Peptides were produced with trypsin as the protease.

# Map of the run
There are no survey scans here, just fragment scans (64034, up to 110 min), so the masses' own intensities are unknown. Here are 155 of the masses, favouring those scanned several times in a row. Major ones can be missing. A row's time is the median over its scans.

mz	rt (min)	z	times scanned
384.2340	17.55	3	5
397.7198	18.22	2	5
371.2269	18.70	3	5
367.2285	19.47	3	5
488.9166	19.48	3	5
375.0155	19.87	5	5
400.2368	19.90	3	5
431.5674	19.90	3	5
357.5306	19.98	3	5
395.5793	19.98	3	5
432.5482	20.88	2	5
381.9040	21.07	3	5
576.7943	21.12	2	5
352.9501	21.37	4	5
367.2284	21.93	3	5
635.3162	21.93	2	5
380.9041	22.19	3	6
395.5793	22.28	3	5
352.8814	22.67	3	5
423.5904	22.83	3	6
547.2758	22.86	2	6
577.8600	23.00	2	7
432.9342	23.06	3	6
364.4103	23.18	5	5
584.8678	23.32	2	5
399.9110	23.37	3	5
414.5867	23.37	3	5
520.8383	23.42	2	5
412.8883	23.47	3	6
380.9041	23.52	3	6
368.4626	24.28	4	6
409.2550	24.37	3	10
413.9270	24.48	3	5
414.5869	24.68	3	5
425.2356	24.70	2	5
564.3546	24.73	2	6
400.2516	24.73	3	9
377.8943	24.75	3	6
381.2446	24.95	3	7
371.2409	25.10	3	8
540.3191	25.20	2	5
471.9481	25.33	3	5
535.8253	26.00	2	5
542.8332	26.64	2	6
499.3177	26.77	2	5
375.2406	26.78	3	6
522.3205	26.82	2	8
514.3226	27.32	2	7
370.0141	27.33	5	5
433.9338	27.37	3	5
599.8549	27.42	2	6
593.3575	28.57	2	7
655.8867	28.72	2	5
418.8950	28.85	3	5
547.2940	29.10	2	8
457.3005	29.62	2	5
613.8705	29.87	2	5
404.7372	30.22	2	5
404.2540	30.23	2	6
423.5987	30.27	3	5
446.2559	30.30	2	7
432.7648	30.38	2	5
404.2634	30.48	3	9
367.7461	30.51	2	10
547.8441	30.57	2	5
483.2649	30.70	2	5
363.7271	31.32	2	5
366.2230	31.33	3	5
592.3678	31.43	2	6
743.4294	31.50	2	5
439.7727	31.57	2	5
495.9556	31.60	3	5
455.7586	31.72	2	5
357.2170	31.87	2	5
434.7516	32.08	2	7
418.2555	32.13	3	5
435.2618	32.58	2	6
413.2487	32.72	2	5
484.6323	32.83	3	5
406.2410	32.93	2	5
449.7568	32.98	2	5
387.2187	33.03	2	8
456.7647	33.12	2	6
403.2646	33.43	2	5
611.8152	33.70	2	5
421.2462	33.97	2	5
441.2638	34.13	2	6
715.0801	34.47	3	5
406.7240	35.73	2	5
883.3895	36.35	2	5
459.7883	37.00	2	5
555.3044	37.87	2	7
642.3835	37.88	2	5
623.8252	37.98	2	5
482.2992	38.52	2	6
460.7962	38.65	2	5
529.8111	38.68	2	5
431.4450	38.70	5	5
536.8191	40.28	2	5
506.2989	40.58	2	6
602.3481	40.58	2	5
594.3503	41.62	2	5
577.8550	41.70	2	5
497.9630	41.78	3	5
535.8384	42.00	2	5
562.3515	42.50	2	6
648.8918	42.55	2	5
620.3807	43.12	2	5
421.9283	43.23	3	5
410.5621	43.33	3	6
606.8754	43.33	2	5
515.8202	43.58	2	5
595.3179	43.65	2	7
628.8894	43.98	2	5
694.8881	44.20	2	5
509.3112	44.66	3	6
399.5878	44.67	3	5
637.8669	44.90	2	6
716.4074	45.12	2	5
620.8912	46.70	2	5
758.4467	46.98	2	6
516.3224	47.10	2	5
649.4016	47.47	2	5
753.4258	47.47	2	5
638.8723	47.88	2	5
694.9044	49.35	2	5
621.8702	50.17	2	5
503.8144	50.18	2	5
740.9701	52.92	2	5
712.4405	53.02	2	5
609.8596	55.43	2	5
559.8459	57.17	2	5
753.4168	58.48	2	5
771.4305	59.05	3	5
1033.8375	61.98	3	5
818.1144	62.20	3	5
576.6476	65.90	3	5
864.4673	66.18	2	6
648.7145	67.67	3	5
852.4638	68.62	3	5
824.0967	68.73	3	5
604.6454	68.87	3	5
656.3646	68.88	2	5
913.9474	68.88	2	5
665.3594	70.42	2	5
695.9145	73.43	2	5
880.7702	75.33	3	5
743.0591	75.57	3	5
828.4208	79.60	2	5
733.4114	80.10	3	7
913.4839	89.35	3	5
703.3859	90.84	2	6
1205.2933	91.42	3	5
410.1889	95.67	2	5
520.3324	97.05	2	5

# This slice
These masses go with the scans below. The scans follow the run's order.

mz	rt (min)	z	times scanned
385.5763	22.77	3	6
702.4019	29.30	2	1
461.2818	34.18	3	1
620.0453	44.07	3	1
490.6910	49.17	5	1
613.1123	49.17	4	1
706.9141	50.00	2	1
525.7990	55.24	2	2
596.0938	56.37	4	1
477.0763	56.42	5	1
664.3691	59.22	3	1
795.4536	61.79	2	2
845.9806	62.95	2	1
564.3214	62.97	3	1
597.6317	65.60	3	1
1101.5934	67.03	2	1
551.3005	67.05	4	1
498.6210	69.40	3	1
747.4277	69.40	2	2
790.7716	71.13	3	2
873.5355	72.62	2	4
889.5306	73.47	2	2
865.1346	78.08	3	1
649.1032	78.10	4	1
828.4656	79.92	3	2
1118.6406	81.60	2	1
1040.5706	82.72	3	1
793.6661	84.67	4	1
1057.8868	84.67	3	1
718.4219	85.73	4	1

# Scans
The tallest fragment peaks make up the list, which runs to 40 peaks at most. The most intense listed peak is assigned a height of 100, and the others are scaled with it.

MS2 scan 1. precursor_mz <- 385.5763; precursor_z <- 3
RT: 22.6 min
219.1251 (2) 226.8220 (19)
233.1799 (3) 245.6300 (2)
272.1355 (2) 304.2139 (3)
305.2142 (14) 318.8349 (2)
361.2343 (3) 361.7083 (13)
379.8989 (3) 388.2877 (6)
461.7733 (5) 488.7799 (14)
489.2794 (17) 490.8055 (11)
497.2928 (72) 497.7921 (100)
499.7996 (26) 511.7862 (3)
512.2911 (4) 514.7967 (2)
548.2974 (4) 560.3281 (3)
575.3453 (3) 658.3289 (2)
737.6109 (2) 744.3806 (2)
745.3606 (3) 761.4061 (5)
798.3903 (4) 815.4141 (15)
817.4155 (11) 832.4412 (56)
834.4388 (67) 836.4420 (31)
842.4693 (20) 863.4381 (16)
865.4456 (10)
Possible identities: no reliable match

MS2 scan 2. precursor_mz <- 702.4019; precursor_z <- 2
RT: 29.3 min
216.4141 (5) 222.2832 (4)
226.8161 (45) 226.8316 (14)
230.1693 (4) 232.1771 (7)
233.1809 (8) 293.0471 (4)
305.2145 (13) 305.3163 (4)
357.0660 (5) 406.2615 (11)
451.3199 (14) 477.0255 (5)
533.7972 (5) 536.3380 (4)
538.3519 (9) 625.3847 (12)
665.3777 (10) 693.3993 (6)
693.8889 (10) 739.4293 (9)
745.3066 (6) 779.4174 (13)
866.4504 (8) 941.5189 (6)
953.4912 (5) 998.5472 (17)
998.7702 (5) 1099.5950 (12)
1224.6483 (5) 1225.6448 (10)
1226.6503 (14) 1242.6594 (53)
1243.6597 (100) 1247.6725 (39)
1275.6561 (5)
Possible identities:
1. (+304.21)-TGTTNSSK(+304.21): 0.99
Peak labels: [(451.32, "y1"), (538.35, "y2"), (625.38, "y3"), (739.43, "y4"), (941.52, "y6"), (998.55, "y7"), (406.26, "b1"), (665.38, "b4"), (779.42, "b5"), (866.45, "b6"), (953.49, "b7"), (536.34, "a3"), (693.40, "p-H2O++"), (693.89, "p-NH3++"), (305.21, "intact tag")]

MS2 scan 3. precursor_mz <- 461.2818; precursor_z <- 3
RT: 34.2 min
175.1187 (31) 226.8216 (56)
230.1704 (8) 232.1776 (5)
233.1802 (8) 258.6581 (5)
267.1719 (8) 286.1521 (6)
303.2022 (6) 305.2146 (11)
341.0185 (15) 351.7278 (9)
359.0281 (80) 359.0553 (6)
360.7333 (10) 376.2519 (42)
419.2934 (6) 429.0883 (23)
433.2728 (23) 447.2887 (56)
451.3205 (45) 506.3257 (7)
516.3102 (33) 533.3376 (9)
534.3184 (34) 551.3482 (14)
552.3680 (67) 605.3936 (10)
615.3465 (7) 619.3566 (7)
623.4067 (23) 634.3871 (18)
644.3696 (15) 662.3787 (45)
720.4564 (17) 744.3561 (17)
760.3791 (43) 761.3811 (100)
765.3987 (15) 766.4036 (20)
Possible identities:
1. (+304.21)-AASQPATK(+304.21): 0.99
Peak labels: [(451.32, "y1"), (552.37, "y2"), (623.41, "y3"), (720.46, "y4"), (360.73, "y4++"), (376.25, "b1"), (447.29, "b2"), (534.32, "b3"), (662.38, "b4"), (605.39, "y3-H2O"), (303.20, "y3-H2O++"), (351.73, "y4-H2O++"), (516.31, "b3-H2O"), (644.37, "b4-H2O"), (419.29, "a2"), (506.33, "a3"), (634.39, "a4"), (305.21, "intact tag")]

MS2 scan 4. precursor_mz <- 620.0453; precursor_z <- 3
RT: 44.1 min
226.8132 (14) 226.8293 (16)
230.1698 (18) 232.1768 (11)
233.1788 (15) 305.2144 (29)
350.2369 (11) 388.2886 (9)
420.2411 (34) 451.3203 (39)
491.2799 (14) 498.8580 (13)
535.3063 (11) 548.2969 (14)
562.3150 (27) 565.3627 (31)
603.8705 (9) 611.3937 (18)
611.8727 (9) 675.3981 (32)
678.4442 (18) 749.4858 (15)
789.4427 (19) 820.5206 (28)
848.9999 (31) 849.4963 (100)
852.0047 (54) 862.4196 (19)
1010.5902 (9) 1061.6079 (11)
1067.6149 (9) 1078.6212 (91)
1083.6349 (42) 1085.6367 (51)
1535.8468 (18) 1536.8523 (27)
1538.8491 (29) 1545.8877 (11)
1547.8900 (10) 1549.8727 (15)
Possible identities:
1. (+304.21)-GADNAEIK(+304.21)K(+304.21): 0.90
Peak labels: [(451.32, "y1"), (498.86, "y3++"), (548.30, "b3"), (862.42, "b6"), (305.21, "intact tag")]

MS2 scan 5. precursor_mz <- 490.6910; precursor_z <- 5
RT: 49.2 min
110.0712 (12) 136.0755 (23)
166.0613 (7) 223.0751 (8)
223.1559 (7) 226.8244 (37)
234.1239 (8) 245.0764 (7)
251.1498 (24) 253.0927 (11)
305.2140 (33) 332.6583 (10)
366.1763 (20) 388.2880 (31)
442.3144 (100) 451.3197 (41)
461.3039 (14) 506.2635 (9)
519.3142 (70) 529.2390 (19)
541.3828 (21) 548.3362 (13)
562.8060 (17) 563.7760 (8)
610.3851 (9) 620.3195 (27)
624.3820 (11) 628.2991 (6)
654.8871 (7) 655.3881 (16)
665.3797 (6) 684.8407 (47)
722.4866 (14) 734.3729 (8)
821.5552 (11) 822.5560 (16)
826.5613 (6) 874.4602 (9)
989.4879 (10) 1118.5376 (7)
Possible identities:
1. LHDYYK(+304.21)DEVVK(+304.21)K(+304.21): 0.99
Peak labels: [(451.32, "y1"), (442.31, "y2++"), (541.38, "y4++"), (251.15, "b2"), (366.18, "b3"), (529.24, "b4"), (562.81, "b6++"), (620.32, "b7++"), (684.84, "b8++"), (734.37, "b9++"), (223.16, "a2"), (245.08, "int. DE"), (253.09, "int. HD"), (548.34, "int. K(+304.21)D"), (874.46, "int. DYYK(+304.21)"), (110.07, "imm. H"), (136.08, "imm. Y"), (305.21, "intact tag")]

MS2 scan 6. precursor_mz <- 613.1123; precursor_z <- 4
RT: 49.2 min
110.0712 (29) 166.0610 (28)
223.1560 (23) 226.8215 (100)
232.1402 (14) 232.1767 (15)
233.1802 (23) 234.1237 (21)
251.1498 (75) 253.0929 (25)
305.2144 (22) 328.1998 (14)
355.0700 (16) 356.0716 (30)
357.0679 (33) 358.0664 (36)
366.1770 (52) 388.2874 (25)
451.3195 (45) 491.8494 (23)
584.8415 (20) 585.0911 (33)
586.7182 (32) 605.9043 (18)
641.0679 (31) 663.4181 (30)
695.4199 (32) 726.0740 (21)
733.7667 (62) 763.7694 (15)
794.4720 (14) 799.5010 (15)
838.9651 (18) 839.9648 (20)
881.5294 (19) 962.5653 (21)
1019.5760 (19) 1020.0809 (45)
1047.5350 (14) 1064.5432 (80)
Same neutral mass as scan 5, in a different charge state and at about the same time. Recurring here: scan 5's b2, b3 and y1.
Possible identities:
1. LHDYYK(+304.21)DEVVK(+304.21)K(+304.21): 0.99
Peak labels: [(451.32, "y1"), (491.85, "y3++"), (605.90, "y5++"), (663.42, "y6++"), (586.72, "y7+++"), (641.07, "y8+++"), (695.42, "y9+++"), (733.77, "y10+++"), (584.84, "y11++++"), (251.15, "b2"), (366.18, "b3"), (223.16, "a2"), (110.07, "imm. H"), (305.21, "intact tag"), (585.09, "y11++++ isotope")]

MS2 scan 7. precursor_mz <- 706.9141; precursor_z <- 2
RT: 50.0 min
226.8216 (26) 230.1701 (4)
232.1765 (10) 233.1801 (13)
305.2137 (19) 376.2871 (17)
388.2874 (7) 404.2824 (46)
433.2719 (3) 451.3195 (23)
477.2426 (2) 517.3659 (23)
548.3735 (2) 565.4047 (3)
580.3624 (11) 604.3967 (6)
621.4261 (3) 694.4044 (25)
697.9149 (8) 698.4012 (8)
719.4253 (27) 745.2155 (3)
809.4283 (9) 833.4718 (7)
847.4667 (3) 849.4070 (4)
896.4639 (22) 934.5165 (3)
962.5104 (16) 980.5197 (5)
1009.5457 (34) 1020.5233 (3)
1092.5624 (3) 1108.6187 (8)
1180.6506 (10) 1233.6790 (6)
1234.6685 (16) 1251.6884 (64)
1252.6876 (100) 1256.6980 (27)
Possible identities:
1. (+304.21)-VLSDNEK(+304.21): 0.99
Peak labels: [(451.32, "y1"), (580.36, "y2"), (694.40, "y3"), (809.43, "y4"), (896.46, "y5"), (1009.55, "y6"), (404.28, "b1"), (517.37, "b2"), (604.40, "b3"), (719.43, "b4"), (833.47, "b5"), (962.51, "b6"), (376.29, "a1"), (934.52, "a6"), (697.91, "p-H2O++"), (698.40, "p-NH3++"), (305.21, "intact tag")]

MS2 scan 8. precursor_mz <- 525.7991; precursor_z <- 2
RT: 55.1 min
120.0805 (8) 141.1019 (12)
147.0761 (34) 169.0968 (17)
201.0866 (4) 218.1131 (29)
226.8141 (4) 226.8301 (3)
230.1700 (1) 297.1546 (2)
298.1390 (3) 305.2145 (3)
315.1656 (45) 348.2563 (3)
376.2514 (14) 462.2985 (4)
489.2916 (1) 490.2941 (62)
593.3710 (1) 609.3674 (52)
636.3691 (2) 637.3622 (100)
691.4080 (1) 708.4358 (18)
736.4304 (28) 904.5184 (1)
Possible identities:
1. (+304.21)-ANFVPAQ: 0.99
Peak labels: [(147.08, "y1"), (218.11, "y2"), (315.17, "y3"), (376.25, "b1"), (490.29, "b2"), (637.36, "b3"), (736.43, "b4"), (904.52, "b6"), (201.09, "y2-NH3"), (297.15, "y3-H2O"), (298.14, "y3-NH3"), (348.26, "a1"), (462.30, "a2"), (609.37, "a3"), (708.44, "a4"), (141.10, "int. PA-CO"), (169.10, "int. PA"), (120.08, "imm. F"), (305.21, "intact tag")]

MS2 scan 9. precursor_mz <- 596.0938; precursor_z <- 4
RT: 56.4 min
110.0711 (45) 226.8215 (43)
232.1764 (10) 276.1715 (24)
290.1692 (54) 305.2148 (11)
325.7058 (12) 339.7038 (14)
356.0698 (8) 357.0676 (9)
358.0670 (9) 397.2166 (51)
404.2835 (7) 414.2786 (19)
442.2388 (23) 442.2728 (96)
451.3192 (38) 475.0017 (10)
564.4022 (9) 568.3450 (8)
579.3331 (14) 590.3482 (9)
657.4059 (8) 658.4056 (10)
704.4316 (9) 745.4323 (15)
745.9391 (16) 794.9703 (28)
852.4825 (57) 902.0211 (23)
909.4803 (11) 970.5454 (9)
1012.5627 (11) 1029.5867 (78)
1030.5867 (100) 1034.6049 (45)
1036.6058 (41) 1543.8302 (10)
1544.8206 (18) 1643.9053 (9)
Possible identities:
1. (+304.21)-HHVDVGQIRDNLEIK(+304.21): 0.99
Peak labels: [(451.32, "y1"), (564.40, "y2"), (745.43, "y10++"), (794.97, "y11++"), (852.48, "y12++"), (902.02, "y13++"), (970.55, "y14++"), (442.27, "b1"), (579.33, "b2"), (290.17, "b2++"), (339.70, "b3++"), (397.22, "b4++"), (909.48, "b13++"), (414.28, "a1"), (110.07, "imm. H"), (305.21, "intact tag"), (745.94, "y10++ isotope")]

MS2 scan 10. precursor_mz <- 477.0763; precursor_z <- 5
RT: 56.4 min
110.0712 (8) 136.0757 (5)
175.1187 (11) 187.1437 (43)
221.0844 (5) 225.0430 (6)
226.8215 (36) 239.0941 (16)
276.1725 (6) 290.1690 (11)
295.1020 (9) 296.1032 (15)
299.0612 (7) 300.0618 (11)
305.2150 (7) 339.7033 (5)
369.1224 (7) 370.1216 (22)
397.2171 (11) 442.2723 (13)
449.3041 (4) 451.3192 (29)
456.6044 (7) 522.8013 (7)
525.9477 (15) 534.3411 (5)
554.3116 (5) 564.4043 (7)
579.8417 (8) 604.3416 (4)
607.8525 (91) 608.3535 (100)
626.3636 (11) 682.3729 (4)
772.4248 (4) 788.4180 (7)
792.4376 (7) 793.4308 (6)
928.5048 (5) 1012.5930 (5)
Same neutral mass as scan 9, at another charge and at about the same time. Recurring here: that scan's b1, b2++, b3++, b4++, y1 and y2.
Possible identities:
1. (+304.21)-HHVDVGQIRDNLEIK(+304.21): 0.99
Peak labels: [(451.32, "y1"), (564.40, "y2"), (442.27, "b1"), (290.17, "b2++"), (339.70, "b3++"), (793.43, "b4"), (397.22, "b4++"), (788.42, "b11++"), (525.95, "b11+++"), (110.07, "imm. H"), (305.22, "intact tag")]

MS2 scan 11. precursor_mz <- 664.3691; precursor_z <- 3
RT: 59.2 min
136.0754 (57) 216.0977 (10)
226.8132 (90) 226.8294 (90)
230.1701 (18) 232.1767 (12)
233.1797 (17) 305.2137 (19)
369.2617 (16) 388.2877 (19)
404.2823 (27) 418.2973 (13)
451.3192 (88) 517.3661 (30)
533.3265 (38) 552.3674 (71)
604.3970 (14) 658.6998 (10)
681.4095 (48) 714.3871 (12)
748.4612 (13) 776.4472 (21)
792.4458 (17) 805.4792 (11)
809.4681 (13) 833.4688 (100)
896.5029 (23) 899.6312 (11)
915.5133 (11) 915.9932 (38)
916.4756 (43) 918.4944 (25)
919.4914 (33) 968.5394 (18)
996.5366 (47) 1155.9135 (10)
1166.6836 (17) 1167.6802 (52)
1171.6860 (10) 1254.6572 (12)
Possible identities:
1. (+304.21)-VLSGN(+0.98)GYVSQETK(+304.21): 0.98
Peak labels: [(451.32, "y1"), (552.37, "y2"), (681.41, "y3"), (809.47, "y4"), (896.50, "y5"), (404.28, "b1"), (517.37, "b2"), (604.40, "b3"), (776.45, "b5"), (833.47, "b6"), (996.54, "b7"), (792.45, "y4-NH3"), (968.54, "a7"), (658.70, "p-NH3+++"), (216.10, "int. SQ"), (136.08, "imm. Y"), (305.21, "intact tag")]

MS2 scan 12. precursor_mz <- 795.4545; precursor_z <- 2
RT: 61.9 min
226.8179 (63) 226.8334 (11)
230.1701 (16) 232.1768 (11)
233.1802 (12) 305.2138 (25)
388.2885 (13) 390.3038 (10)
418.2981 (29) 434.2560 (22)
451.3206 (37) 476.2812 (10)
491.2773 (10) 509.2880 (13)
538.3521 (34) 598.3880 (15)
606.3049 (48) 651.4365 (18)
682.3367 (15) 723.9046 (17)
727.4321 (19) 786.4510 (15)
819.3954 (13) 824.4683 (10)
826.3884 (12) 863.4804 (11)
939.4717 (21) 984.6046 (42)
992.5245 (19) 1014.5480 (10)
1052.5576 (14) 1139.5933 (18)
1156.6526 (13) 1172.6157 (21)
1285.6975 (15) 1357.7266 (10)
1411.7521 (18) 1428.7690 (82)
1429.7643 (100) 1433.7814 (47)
Possible identities:
1. (+304.21)-LGTSAEEFK(+304.21): 0.99
Peak labels: [(451.32, "y1"), (598.39, "y2"), (727.43, "y3"), (1014.55, "y6"), (1172.62, "y8"), (418.30, "b1"), (863.48, "b6"), (992.52, "b7"), (1139.59, "b8"), (390.30, "a1"), (786.45, "p-H2O++"), (305.21, "intact tag")]

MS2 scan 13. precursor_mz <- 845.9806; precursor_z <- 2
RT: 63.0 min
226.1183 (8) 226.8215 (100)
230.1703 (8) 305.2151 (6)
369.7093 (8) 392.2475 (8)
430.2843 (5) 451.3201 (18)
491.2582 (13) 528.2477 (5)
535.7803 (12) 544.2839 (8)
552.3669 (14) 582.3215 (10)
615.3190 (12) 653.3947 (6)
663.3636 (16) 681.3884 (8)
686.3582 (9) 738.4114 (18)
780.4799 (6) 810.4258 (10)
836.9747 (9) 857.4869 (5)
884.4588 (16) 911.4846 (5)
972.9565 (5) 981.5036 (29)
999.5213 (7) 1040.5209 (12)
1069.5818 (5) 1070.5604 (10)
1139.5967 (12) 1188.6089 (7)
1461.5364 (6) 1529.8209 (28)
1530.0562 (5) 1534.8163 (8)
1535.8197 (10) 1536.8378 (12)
Possible identities:
1. (+304.21)-SGVDFTEVTK(+304.21): 0.99
Peak labels: [(451.32, "y1"), (552.37, "y2"), (780.48, "y4"), (392.25, "b1"), (663.36, "b4"), (810.43, "b5"), (911.48, "b6"), (1040.52, "b7"), (1139.60, "b8"), (836.97, "p-H2O++"), (305.22, "intact tag")]

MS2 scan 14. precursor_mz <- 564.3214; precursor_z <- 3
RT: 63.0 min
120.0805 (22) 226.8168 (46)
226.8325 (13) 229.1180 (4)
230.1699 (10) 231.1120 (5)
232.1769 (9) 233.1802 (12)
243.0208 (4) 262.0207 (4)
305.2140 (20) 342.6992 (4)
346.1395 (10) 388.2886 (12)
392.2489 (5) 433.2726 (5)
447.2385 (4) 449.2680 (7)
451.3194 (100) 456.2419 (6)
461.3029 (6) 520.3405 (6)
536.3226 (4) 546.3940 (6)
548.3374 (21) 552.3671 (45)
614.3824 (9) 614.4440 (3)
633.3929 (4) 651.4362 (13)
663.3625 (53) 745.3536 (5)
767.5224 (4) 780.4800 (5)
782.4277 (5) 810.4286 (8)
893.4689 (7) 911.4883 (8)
Same neutral mass as scan 13, at another charge and at about the same time. The peaks in common include scan 13's b1, b4, b5, b6, y1, y2 and y4.
Possible identities:
1. (+304.21)-SGVDFTEVTK(+304.21): 0.99
Peak labels: [(451.32, "y1"), (552.37, "y2"), (651.44, "y3"), (780.48, "y4"), (392.25, "b1"), (449.27, "b2"), (548.34, "b3"), (663.36, "b4"), (810.43, "b5"), (911.49, "b6"), (893.47, "b6-H2O"), (520.34, "a3"), (229.12, "int. EV"), (120.08, "imm. F"), (305.21, "intact tag")]

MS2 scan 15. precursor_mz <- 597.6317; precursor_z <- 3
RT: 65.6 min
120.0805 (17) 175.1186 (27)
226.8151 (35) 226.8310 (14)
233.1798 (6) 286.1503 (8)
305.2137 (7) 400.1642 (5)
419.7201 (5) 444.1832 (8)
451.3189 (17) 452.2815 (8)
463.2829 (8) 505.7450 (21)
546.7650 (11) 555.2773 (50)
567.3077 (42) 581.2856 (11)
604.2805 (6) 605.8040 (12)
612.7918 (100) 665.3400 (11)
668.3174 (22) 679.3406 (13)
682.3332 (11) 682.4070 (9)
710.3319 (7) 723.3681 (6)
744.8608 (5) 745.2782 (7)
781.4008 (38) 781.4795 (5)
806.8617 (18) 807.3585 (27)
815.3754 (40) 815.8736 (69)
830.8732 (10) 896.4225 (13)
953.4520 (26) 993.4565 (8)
Possible identities:
1. (+304.21)-FDDRGDLSFMQR: 0.99
Peak labels: [(175.12, "y1"), (581.29, "y4"), (668.32, "y5"), (781.40, "y6"), (896.42, "y7"), (953.45, "y8"), (555.28, "y9++"), (612.79, "y10++"), (452.28, "b1"), (567.31, "b2"), (682.33, "b3"), (419.72, "b4++"), (505.75, "b6++"), (605.80, "b8++"), (679.34, "b9++"), (744.86, "b10++"), (286.15, "y2-NH3"), (546.77, "y9-NH3++"), (604.28, "y10-NH3++"), (993.46, "b6-NH3"), (444.18, "int. DDRG"), (120.08, "imm. F"), (305.21, "intact tag")]

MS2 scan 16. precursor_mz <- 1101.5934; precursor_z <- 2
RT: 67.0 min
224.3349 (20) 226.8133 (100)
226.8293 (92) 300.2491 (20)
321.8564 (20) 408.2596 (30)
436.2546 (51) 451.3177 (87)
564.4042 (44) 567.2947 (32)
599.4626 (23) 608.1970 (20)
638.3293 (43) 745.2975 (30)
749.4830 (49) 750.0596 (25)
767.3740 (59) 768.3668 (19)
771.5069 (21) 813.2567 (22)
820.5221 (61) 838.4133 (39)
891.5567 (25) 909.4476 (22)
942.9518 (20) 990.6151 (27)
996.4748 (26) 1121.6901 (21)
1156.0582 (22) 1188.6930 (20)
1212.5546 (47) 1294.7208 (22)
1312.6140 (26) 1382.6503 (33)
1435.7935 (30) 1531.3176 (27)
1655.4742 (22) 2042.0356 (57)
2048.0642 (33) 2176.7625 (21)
Possible identities:
1. (+304.21)-MMAEAASTDVAAGQIK(+304.21): 0.99
Peak labels: [(451.32, "y1"), (564.40, "y2"), (749.48, "y4"), (820.52, "y5"), (891.56, "y6"), (990.62, "y7"), (1435.79, "y12"), (436.25, "b1"), (567.29, "b2"), (638.33, "b3"), (767.37, "b4"), (838.41, "b5"), (909.45, "b6"), (996.47, "b7"), (1212.55, "b9"), (1382.65, "b11"), (1188.69, "y9-H2O"), (408.26, "a1")]

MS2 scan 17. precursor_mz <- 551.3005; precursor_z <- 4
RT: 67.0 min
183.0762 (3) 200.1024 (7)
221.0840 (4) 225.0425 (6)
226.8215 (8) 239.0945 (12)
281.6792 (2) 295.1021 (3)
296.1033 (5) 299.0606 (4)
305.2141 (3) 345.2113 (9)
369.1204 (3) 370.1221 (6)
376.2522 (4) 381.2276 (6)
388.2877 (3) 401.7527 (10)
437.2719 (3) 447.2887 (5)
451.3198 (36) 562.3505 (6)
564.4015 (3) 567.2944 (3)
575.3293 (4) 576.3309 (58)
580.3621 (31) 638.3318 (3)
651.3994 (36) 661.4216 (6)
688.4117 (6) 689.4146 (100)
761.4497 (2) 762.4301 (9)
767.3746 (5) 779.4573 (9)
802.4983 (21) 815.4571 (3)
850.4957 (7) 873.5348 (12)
The same neutral mass as scan 16, at another charge and at about the same time. Recurring here: scan 16's b2, b3, b4, y1 and y2.
Possible identities:
1. (+304.21)-MMAEAASTDVAAGQIK(+304.21): 0.90
Peak labels: [(451.32, "y1"), (564.40, "y2"), (567.29, "b2"), (638.33, "b3"), (767.37, "b4"), (305.21, "intact tag")]
Probable second peptide in the scan: (+304.21)-AAEIIAQAEK(+304.21), charge 3, m/z 551.33; its peaks: b2 447.29, b3 576.33, y2 580.36, y3 651.40, b4 689.41, y4 779.46, b5 802.50, y5 850.50, b6 873.53

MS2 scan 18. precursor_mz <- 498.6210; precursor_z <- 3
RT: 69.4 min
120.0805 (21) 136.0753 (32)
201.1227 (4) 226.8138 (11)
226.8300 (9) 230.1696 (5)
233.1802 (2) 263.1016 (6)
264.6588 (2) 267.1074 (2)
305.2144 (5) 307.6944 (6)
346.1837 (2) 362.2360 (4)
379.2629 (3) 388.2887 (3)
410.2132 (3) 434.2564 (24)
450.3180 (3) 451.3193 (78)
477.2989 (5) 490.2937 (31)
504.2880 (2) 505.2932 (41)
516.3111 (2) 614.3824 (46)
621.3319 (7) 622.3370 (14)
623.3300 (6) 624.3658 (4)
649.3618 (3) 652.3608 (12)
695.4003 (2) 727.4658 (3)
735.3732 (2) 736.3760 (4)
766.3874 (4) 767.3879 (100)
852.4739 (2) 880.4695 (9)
Possible identities:
1. (+304.21)-EAFDLYK(+304.21): 0.99
Peak labels: [(451.32, "y1"), (614.38, "y2"), (307.69, "y2++"), (727.47, "y3"), (434.26, "b1"), (505.29, "b2"), (652.36, "b3"), (767.39, "b4"), (880.47, "b5"), (477.30, "a2"), (624.37, "a3"), (852.47, "a5"), (263.10, "int. FD"), (120.08, "imm. F"), (136.08, "imm. Y"), (305.21, "intact tag")]

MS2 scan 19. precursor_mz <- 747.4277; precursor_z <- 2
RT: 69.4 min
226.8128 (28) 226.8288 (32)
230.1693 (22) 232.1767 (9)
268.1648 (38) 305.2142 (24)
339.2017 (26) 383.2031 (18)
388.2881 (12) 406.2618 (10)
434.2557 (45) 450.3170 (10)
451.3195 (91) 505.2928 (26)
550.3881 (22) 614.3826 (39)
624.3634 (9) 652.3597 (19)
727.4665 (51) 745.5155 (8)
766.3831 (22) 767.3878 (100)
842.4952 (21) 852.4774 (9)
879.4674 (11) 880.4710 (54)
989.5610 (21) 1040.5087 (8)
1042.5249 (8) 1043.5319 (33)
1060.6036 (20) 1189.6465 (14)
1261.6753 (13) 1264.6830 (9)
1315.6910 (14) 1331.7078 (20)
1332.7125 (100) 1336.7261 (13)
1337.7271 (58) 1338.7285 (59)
Same neutral mass as scan 18, at another charge and at about the same time. Shared peaks include that scan's b1, b2, b3, b4, b5, y1, y2 and y3.
Possible identities:
1. (+304.21)-EAFDLYK(+304.21): 0.99
Peak labels: [(451.32, "y1"), (614.38, "y2"), (727.47, "y3"), (842.50, "y4"), (989.56, "y5"), (1060.60, "y6"), (434.26, "b1"), (505.29, "b2"), (652.36, "b3"), (767.39, "b4"), (880.47, "b5"), (1043.53, "b6"), (406.26, "a1"), (624.36, "a3"), (852.48, "a5"), (305.21, "intact tag")]

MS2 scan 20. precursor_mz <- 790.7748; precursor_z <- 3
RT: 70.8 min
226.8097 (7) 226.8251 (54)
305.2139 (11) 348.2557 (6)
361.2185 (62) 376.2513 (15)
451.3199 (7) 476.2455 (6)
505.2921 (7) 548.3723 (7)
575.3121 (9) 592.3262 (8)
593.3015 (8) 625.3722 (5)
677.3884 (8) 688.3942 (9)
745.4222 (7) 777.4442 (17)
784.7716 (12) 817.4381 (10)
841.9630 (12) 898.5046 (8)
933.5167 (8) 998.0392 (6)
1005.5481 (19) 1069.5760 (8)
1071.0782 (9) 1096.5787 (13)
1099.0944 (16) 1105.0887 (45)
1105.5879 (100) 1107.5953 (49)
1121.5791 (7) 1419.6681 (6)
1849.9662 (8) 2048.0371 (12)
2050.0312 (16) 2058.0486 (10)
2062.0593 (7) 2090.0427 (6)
Possible identities:
1. (+304.21)-AESSNTNLK(+304.21)EIVDSVR: 0.99
Peak labels: [(361.22, "y3"), (476.25, "y4"), (575.31, "y5"), (688.39, "y6"), (817.44, "y7"), (625.37, "y8++"), (933.52, "y14++"), (998.04, "y15++"), (376.25, "b1"), (505.29, "b2"), (592.33, "b3"), (1121.58, "b8"), (777.44, "b9++"), (841.96, "b10++"), (898.50, "b11++"), (1005.55, "b13++"), (348.26, "a1"), (784.77, "p-H2O+++"), (305.21, "intact tag")]

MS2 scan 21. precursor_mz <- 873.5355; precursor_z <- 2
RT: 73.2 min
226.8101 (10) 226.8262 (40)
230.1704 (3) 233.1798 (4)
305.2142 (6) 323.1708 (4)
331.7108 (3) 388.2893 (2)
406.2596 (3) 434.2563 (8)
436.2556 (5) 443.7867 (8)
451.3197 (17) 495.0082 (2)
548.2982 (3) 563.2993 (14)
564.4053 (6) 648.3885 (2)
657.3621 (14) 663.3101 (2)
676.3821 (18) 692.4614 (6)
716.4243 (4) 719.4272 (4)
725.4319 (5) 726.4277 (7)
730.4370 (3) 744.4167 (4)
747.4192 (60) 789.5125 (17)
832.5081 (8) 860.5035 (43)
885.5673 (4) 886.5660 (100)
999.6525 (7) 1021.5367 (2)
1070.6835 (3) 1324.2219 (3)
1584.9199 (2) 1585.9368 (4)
Possible identities:
1. (+304.21)-EELAIPPQIK(+304.21): 0.99
Peak labels: [(451.32, "y1"), (564.41, "y2"), (692.46, "y3"), (789.51, "y4"), (886.57, "y5"), (443.79, "y5++"), (999.65, "y6"), (1070.68, "y7"), (434.26, "b1"), (563.30, "b2"), (676.38, "b3"), (747.42, "b4"), (860.50, "b5"), (406.26, "a1"), (648.39, "a3"), (719.43, "a4"), (832.51, "a5"), (323.17, "int. PPQ"), (436.26, "int. IPPQ"), (305.21, "intact tag")]

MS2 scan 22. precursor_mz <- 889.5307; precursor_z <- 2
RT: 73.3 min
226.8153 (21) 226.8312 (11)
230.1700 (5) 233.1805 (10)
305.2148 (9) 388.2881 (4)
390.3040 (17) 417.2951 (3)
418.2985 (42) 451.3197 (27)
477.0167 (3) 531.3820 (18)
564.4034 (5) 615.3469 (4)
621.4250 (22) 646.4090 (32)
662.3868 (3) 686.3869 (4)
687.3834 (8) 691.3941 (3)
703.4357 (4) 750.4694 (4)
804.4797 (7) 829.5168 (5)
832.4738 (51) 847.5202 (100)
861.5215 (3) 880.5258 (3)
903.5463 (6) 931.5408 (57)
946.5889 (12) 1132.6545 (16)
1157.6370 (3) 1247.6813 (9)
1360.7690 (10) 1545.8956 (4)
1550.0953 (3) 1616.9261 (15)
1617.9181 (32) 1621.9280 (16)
Possible identities:
1. (+304.21)-IIN(+0.98)GEVPEGLK(+304.21): 0.99
Peak labels: [(451.32, "y1"), (564.40, "y2"), (621.43, "y3"), (750.47, "y4"), (847.52, "y5"), (946.59, "y6"), (1132.65, "y8"), (1247.68, "y9"), (1360.77, "y10"), (418.30, "b1"), (531.38, "b2"), (646.41, "b3"), (703.44, "b4"), (832.47, "b5"), (931.54, "b6"), (1157.64, "b8"), (829.52, "y5-H2O"), (390.30, "a1"), (804.48, "a5"), (903.55, "a6"), (880.53, "p-H2O++"), (305.21, "intact tag")]

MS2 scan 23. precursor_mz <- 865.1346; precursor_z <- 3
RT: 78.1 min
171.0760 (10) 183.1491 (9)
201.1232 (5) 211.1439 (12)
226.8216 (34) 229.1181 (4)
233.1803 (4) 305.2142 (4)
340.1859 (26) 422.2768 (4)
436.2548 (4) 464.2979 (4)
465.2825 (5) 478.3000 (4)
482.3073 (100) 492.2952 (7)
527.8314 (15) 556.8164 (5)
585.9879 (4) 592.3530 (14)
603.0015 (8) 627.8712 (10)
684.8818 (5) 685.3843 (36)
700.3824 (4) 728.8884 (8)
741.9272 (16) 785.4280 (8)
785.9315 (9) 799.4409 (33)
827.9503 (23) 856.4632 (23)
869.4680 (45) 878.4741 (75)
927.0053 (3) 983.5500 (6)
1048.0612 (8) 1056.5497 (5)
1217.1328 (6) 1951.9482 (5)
Possible identities:
1. (+304.21)-MK(+304.21)DEWTGLVEQADPPIR: 0.90
Peak labels: [(482.31, "y4"), (436.25, "b1"), (492.30, "b3++"), (556.82, "b4++"), (700.38, "b6++"), (728.89, "b7++"), (785.43, "b8++"), (1056.55, "b13++"), (464.30, "y4-H2O"), (465.28, "y4-NH3"), (305.21, "intact tag"), (785.93, "b8++ isotope")]

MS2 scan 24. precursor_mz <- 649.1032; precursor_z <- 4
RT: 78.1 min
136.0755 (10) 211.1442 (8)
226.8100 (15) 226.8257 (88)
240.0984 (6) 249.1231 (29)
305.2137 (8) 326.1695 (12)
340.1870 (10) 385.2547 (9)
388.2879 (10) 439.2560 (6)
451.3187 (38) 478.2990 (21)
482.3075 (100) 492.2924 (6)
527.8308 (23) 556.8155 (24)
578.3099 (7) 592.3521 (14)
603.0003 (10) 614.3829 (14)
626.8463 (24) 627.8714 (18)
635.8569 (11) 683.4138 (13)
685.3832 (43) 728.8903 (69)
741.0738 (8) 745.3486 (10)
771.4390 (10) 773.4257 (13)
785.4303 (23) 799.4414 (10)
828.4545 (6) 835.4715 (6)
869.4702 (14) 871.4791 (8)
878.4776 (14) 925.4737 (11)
The same neutral mass as scan 23, at another charge and at about the same time. The peaks in common include that scan's b3++, b4++, b7++, b8++ and y4.
Possible identities:
1. (+304.21)-MK(+304.21)DEWTGLVEQADPPIR: 0.90
Peak labels: [(385.25, "y3"), (482.31, "y4"), (925.47, "y8"), (492.29, "b3++"), (556.82, "b4++"), (728.89, "b7++"), (785.43, "b8++"), (305.21, "intact tag")]

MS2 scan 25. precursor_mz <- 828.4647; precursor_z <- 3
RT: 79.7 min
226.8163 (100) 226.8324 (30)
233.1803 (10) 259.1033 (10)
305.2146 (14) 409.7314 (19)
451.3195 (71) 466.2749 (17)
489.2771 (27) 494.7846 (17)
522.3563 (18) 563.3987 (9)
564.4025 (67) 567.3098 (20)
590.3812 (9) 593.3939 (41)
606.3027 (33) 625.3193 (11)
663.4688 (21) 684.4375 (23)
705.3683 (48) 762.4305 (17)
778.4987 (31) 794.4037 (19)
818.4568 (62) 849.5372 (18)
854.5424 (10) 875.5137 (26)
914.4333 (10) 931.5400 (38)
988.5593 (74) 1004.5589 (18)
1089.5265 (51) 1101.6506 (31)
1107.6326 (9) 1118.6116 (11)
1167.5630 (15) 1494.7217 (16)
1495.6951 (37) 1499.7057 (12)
Possible identities:
1. (+304.21)-EGDVLLGISTSGNSAN(+0.98)VIK(+304.21): 0.99
Peak labels: [(451.32, "y1"), (564.40, "y2"), (663.47, "y3"), (778.50, "y4"), (849.54, "y5"), (1107.63, "y8"), (606.30, "b3"), (705.37, "b4"), (818.46, "b5"), (931.54, "b6"), (988.56, "b7"), (1101.65, "b8"), (259.10, "int. SGN"), (305.21, "intact tag")]

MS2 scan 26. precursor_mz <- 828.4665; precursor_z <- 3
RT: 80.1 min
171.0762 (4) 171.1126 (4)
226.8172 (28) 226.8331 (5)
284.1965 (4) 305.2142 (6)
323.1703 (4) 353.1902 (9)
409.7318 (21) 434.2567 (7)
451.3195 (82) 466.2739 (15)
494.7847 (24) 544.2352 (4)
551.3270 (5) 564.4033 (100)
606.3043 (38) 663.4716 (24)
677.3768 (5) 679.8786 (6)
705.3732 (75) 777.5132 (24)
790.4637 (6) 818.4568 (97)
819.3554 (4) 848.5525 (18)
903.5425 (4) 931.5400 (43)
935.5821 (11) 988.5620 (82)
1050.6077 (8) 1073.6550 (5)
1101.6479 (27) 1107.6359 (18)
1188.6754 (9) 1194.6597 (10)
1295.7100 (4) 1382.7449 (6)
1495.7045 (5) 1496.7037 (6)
Same precursor as scan 25 and at about the same time. A modification may sit on another residue here, which would move the fragments between the two sites. Shared peaks include scan 25's b5, b6, b7, b8, y1, y2, y3 and y8.
Possible identities:
1. (+304.21)-EGDVLLGISTSGN(+0.98)SANVIK(+304.21): 0.99
Peak labels: [(451.32, "y1"), (564.40, "y2"), (663.47, "y3"), (777.51, "y4"), (848.55, "y5"), (935.58, "y6"), (1050.61, "y7"), (1107.64, "y8"), (1194.66, "y9"), (1295.71, "y10"), (1382.74, "y11"), (434.26, "b1"), (606.30, "b3"), (705.37, "b4"), (818.46, "b5"), (931.54, "b6"), (988.56, "b7"), (1101.65, "b8"), (1188.68, "b9"), (677.38, "a4"), (790.46, "a5"), (903.54, "a6"), (1073.66, "a8"), (171.11, "int. LG"), (284.20, "int. LLG"), (305.21, "intact tag")]

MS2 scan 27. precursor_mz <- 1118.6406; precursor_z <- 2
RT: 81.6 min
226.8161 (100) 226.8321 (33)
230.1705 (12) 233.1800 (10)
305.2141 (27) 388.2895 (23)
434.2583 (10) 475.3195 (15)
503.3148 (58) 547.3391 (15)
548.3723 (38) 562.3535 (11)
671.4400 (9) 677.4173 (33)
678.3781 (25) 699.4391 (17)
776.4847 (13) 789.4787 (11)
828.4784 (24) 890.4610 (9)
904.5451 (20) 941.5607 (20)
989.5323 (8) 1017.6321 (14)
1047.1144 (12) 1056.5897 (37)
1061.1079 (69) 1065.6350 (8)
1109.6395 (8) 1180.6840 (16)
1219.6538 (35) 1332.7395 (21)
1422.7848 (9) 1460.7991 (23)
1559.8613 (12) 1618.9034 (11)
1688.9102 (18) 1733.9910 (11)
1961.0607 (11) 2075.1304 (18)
Possible identities:
1. (+304.21)-PTPVELDYIQVEK(+304.21)P: 0.99
Peak labels: [(548.37, "y2"), (677.42, "y3"), (776.48, "y4"), (904.55, "y5"), (1017.63, "y6"), (1180.68, "y7"), (503.31, "b2"), (699.44, "b4"), (828.48, "b5"), (941.56, "b6"), (1056.59, "b7"), (1219.65, "b8"), (1332.74, "b9"), (1460.80, "b10"), (1559.86, "b11"), (1688.91, "b12"), (1061.11, "b13++"), (1618.90, "y11-H2O"), (475.32, "a2"), (671.44, "a4"), (1109.64, "p-H2O++"), (562.35, "int. EK(+304.21)"), (789.48, "int. QVEK(+304.21)"), (305.21, "intact tag")]

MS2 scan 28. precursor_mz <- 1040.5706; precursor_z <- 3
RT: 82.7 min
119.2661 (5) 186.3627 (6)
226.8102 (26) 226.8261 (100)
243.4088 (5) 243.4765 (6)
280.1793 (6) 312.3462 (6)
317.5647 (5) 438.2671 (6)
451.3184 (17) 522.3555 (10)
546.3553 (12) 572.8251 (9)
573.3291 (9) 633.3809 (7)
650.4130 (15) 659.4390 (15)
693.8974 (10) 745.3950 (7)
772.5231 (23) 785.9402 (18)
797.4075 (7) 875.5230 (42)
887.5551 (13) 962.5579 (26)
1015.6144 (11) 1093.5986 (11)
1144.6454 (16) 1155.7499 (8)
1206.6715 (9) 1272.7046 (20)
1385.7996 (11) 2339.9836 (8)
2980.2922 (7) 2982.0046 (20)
Possible identities:
1. (+304.21)-QLLLDQEQINADEVIMSPQQAK(+304.21): 0.99
Peak labels: [(451.32, "y1"), (522.36, "y2"), (650.41, "y3"), (875.52, "y5"), (438.27, "y5++"), (962.56, "y6"), (1093.60, "y7"), (1206.67, "y8"), (546.36, "b2"), (659.44, "b3"), (772.52, "b4"), (887.56, "b5"), (1015.61, "b6"), (1144.65, "b7"), (1272.70, "b8"), (1385.80, "b9"), (633.38, "y3-NH3")]

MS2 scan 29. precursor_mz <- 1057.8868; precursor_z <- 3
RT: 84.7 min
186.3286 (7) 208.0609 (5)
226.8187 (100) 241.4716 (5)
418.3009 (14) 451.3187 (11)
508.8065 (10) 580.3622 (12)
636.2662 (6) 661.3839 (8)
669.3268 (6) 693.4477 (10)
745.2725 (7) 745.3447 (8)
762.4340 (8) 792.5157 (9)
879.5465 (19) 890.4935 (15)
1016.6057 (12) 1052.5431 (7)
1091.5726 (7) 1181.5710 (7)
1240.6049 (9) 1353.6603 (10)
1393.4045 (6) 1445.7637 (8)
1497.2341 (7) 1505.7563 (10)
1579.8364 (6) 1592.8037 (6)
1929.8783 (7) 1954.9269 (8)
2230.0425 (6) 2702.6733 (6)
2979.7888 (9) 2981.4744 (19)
Possible identities:
1. (+304.21)-IGGETQSNFDLIFDEANHSVIEK(+304.21): 0.99
Peak labels: [(451.32, "y1"), (580.36, "y2"), (693.45, "y3"), (792.52, "y4"), (879.55, "y5"), (1016.61, "y6"), (508.81, "y6++"), (1445.76, "y10"), (418.30, "b1"), (661.38, "b4"), (762.43, "b5"), (890.49, "b6"), (1091.57, "b8"), (1353.66, "b10"), (1579.84, "b12"), (1181.57, "b19-H2O++")]

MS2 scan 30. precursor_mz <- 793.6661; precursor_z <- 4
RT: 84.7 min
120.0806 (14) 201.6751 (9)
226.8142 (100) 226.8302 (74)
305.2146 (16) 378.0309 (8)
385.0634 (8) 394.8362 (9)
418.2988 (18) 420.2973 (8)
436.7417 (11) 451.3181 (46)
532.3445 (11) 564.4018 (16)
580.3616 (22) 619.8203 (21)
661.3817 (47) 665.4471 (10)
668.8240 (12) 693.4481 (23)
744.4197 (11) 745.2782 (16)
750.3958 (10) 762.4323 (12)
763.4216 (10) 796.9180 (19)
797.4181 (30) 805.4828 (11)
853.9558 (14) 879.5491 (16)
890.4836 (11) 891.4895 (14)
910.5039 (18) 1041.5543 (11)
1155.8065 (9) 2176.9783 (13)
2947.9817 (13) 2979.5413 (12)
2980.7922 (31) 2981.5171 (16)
The same neutral mass as scan 29, at another charge and at about the same time. Shared peaks include scan 29's b1, b4, b5, b6, y1, y2, y3 and y5.
Possible identities:
1. (+304.21)-IGGETQSNFDLIFDEANHSVIEK(+304.21): 0.90
Peak labels: [(451.32, "y1"), (580.36, "y2"), (693.45, "y3"), (879.55, "y5"), (796.92, "y11++"), (418.30, "b1"), (532.34, "b3"), (661.38, "b4"), (762.43, "b5"), (890.48, "b6"), (744.42, "b5-H2O"), (120.08, "imm. F"), (305.21, "intact tag"), (797.42, "y11++ isotope")]

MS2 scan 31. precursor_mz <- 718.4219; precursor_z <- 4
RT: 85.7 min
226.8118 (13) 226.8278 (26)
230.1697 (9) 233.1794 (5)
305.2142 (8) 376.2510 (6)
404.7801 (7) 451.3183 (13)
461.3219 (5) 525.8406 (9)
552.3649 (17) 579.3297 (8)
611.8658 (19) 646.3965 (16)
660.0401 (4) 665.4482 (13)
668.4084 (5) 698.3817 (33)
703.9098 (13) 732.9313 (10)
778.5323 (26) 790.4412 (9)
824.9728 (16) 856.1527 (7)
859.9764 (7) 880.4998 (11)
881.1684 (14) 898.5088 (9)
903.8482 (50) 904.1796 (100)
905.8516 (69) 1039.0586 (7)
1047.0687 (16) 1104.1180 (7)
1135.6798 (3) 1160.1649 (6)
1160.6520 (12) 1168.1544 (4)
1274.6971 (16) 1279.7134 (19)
Possible identities:
1. (+304.21)-AK(+304.21)IEGDLEDRIEDILTK(+304.21): 0.99
Peak labels: [(451.32, "y1"), (552.36, "y2"), (665.45, "y3"), (778.53, "y4"), (1135.68, "y7"), (646.40, "y8++"), (703.91, "y9++"), (824.97, "y11++"), (376.25, "b1"), (404.78, "b2++"), (461.32, "b3++"), (525.84, "b4++"), (611.87, "b6++"), (668.41, "b7++"), (732.93, "b8++"), (790.44, "b9++"), (579.33, "b10+++"), (660.04, "b12+++"), (1047.07, "b13++"), (698.38, "b13+++"), (859.98, "b10-NH3++"), (305.21, "intact tag")]

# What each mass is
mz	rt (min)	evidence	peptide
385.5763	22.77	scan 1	unlabelled
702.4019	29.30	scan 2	(+304.21)-TGTTNSSK(+304.21)
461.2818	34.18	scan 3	(+304.21)-AASQPATK(+304.21)
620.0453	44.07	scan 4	(+304.21)-GADNAEIK(+304.21)K(+304.21)
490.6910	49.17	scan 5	LHDYYK(+304.21)DEVVK(+304.21)K(+304.21)
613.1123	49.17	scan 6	LHDYYK(+304.21)DEVVK(+304.21)K(+304.21)
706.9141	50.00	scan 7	(+304.21)-VLSDNEK(+304.21)
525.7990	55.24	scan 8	(+304.21)-ANFVPAQ
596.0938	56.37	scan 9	(+304.21)-HHVDVGQIRDNLEIK(+304.21)
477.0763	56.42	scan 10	(+304.21)-HHVDVGQIRDNLEIK(+304.21)
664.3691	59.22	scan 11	(+304.21)-VLSGN(+0.98)GYVSQETK(+304.21)
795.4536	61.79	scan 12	(+304.21)-LGTSAEEFK(+304.21)
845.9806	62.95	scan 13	(+304.21)-SGVDFTEVTK(+304.21)
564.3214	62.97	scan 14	(+304.21)-SGVDFTEVTK(+304.21)
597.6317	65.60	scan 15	(+304.21)-FDDRGDLSFMQR
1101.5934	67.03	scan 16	(+304.21)-MMAEAASTDVAAGQIK(+304.21)
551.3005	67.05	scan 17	(+304.21)-MMAEAASTDVAAGQIK(+304.21)
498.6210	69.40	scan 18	(+304.21)-EAFDLYK(+304.21)
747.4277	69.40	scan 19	(+304.21)-EAFDLYK(+304.21)
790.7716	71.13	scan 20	(+304.21)-AESSNTNLK(+304.21)EIVDSVR
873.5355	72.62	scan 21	(+304.21)-EELAIPPQIK(+304.21)
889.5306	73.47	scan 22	(+304.21)-IIN(+0.98)GEVPEGLK(+304.21)
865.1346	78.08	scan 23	(+304.21)-MK(+304.21)DEWTGLVEQADPPIR
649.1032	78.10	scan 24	(+304.21)-MK(+304.21)DEWTGLVEQADPPIR
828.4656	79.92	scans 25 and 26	(+304.21)-EGDVLLGISTSGNSAN(+0.98)VIK(+304.21)
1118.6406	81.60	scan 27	(+304.21)-PTPVELDYIQVEK(+304.21)P
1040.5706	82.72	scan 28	(+304.21)-QLLLDQEQINADEVIMSPQQAK(+304.21)
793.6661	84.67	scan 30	(+304.21)-IGGETQSNFDLIFDEANHSVIEK(+304.21)
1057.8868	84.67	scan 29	(+304.21)-IGGETQSNFDLIFDEANHSVIEK(+304.21)
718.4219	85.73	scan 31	(+304.21)-AK(+304.21)IEGDLEDRIEDILTK(+304.21)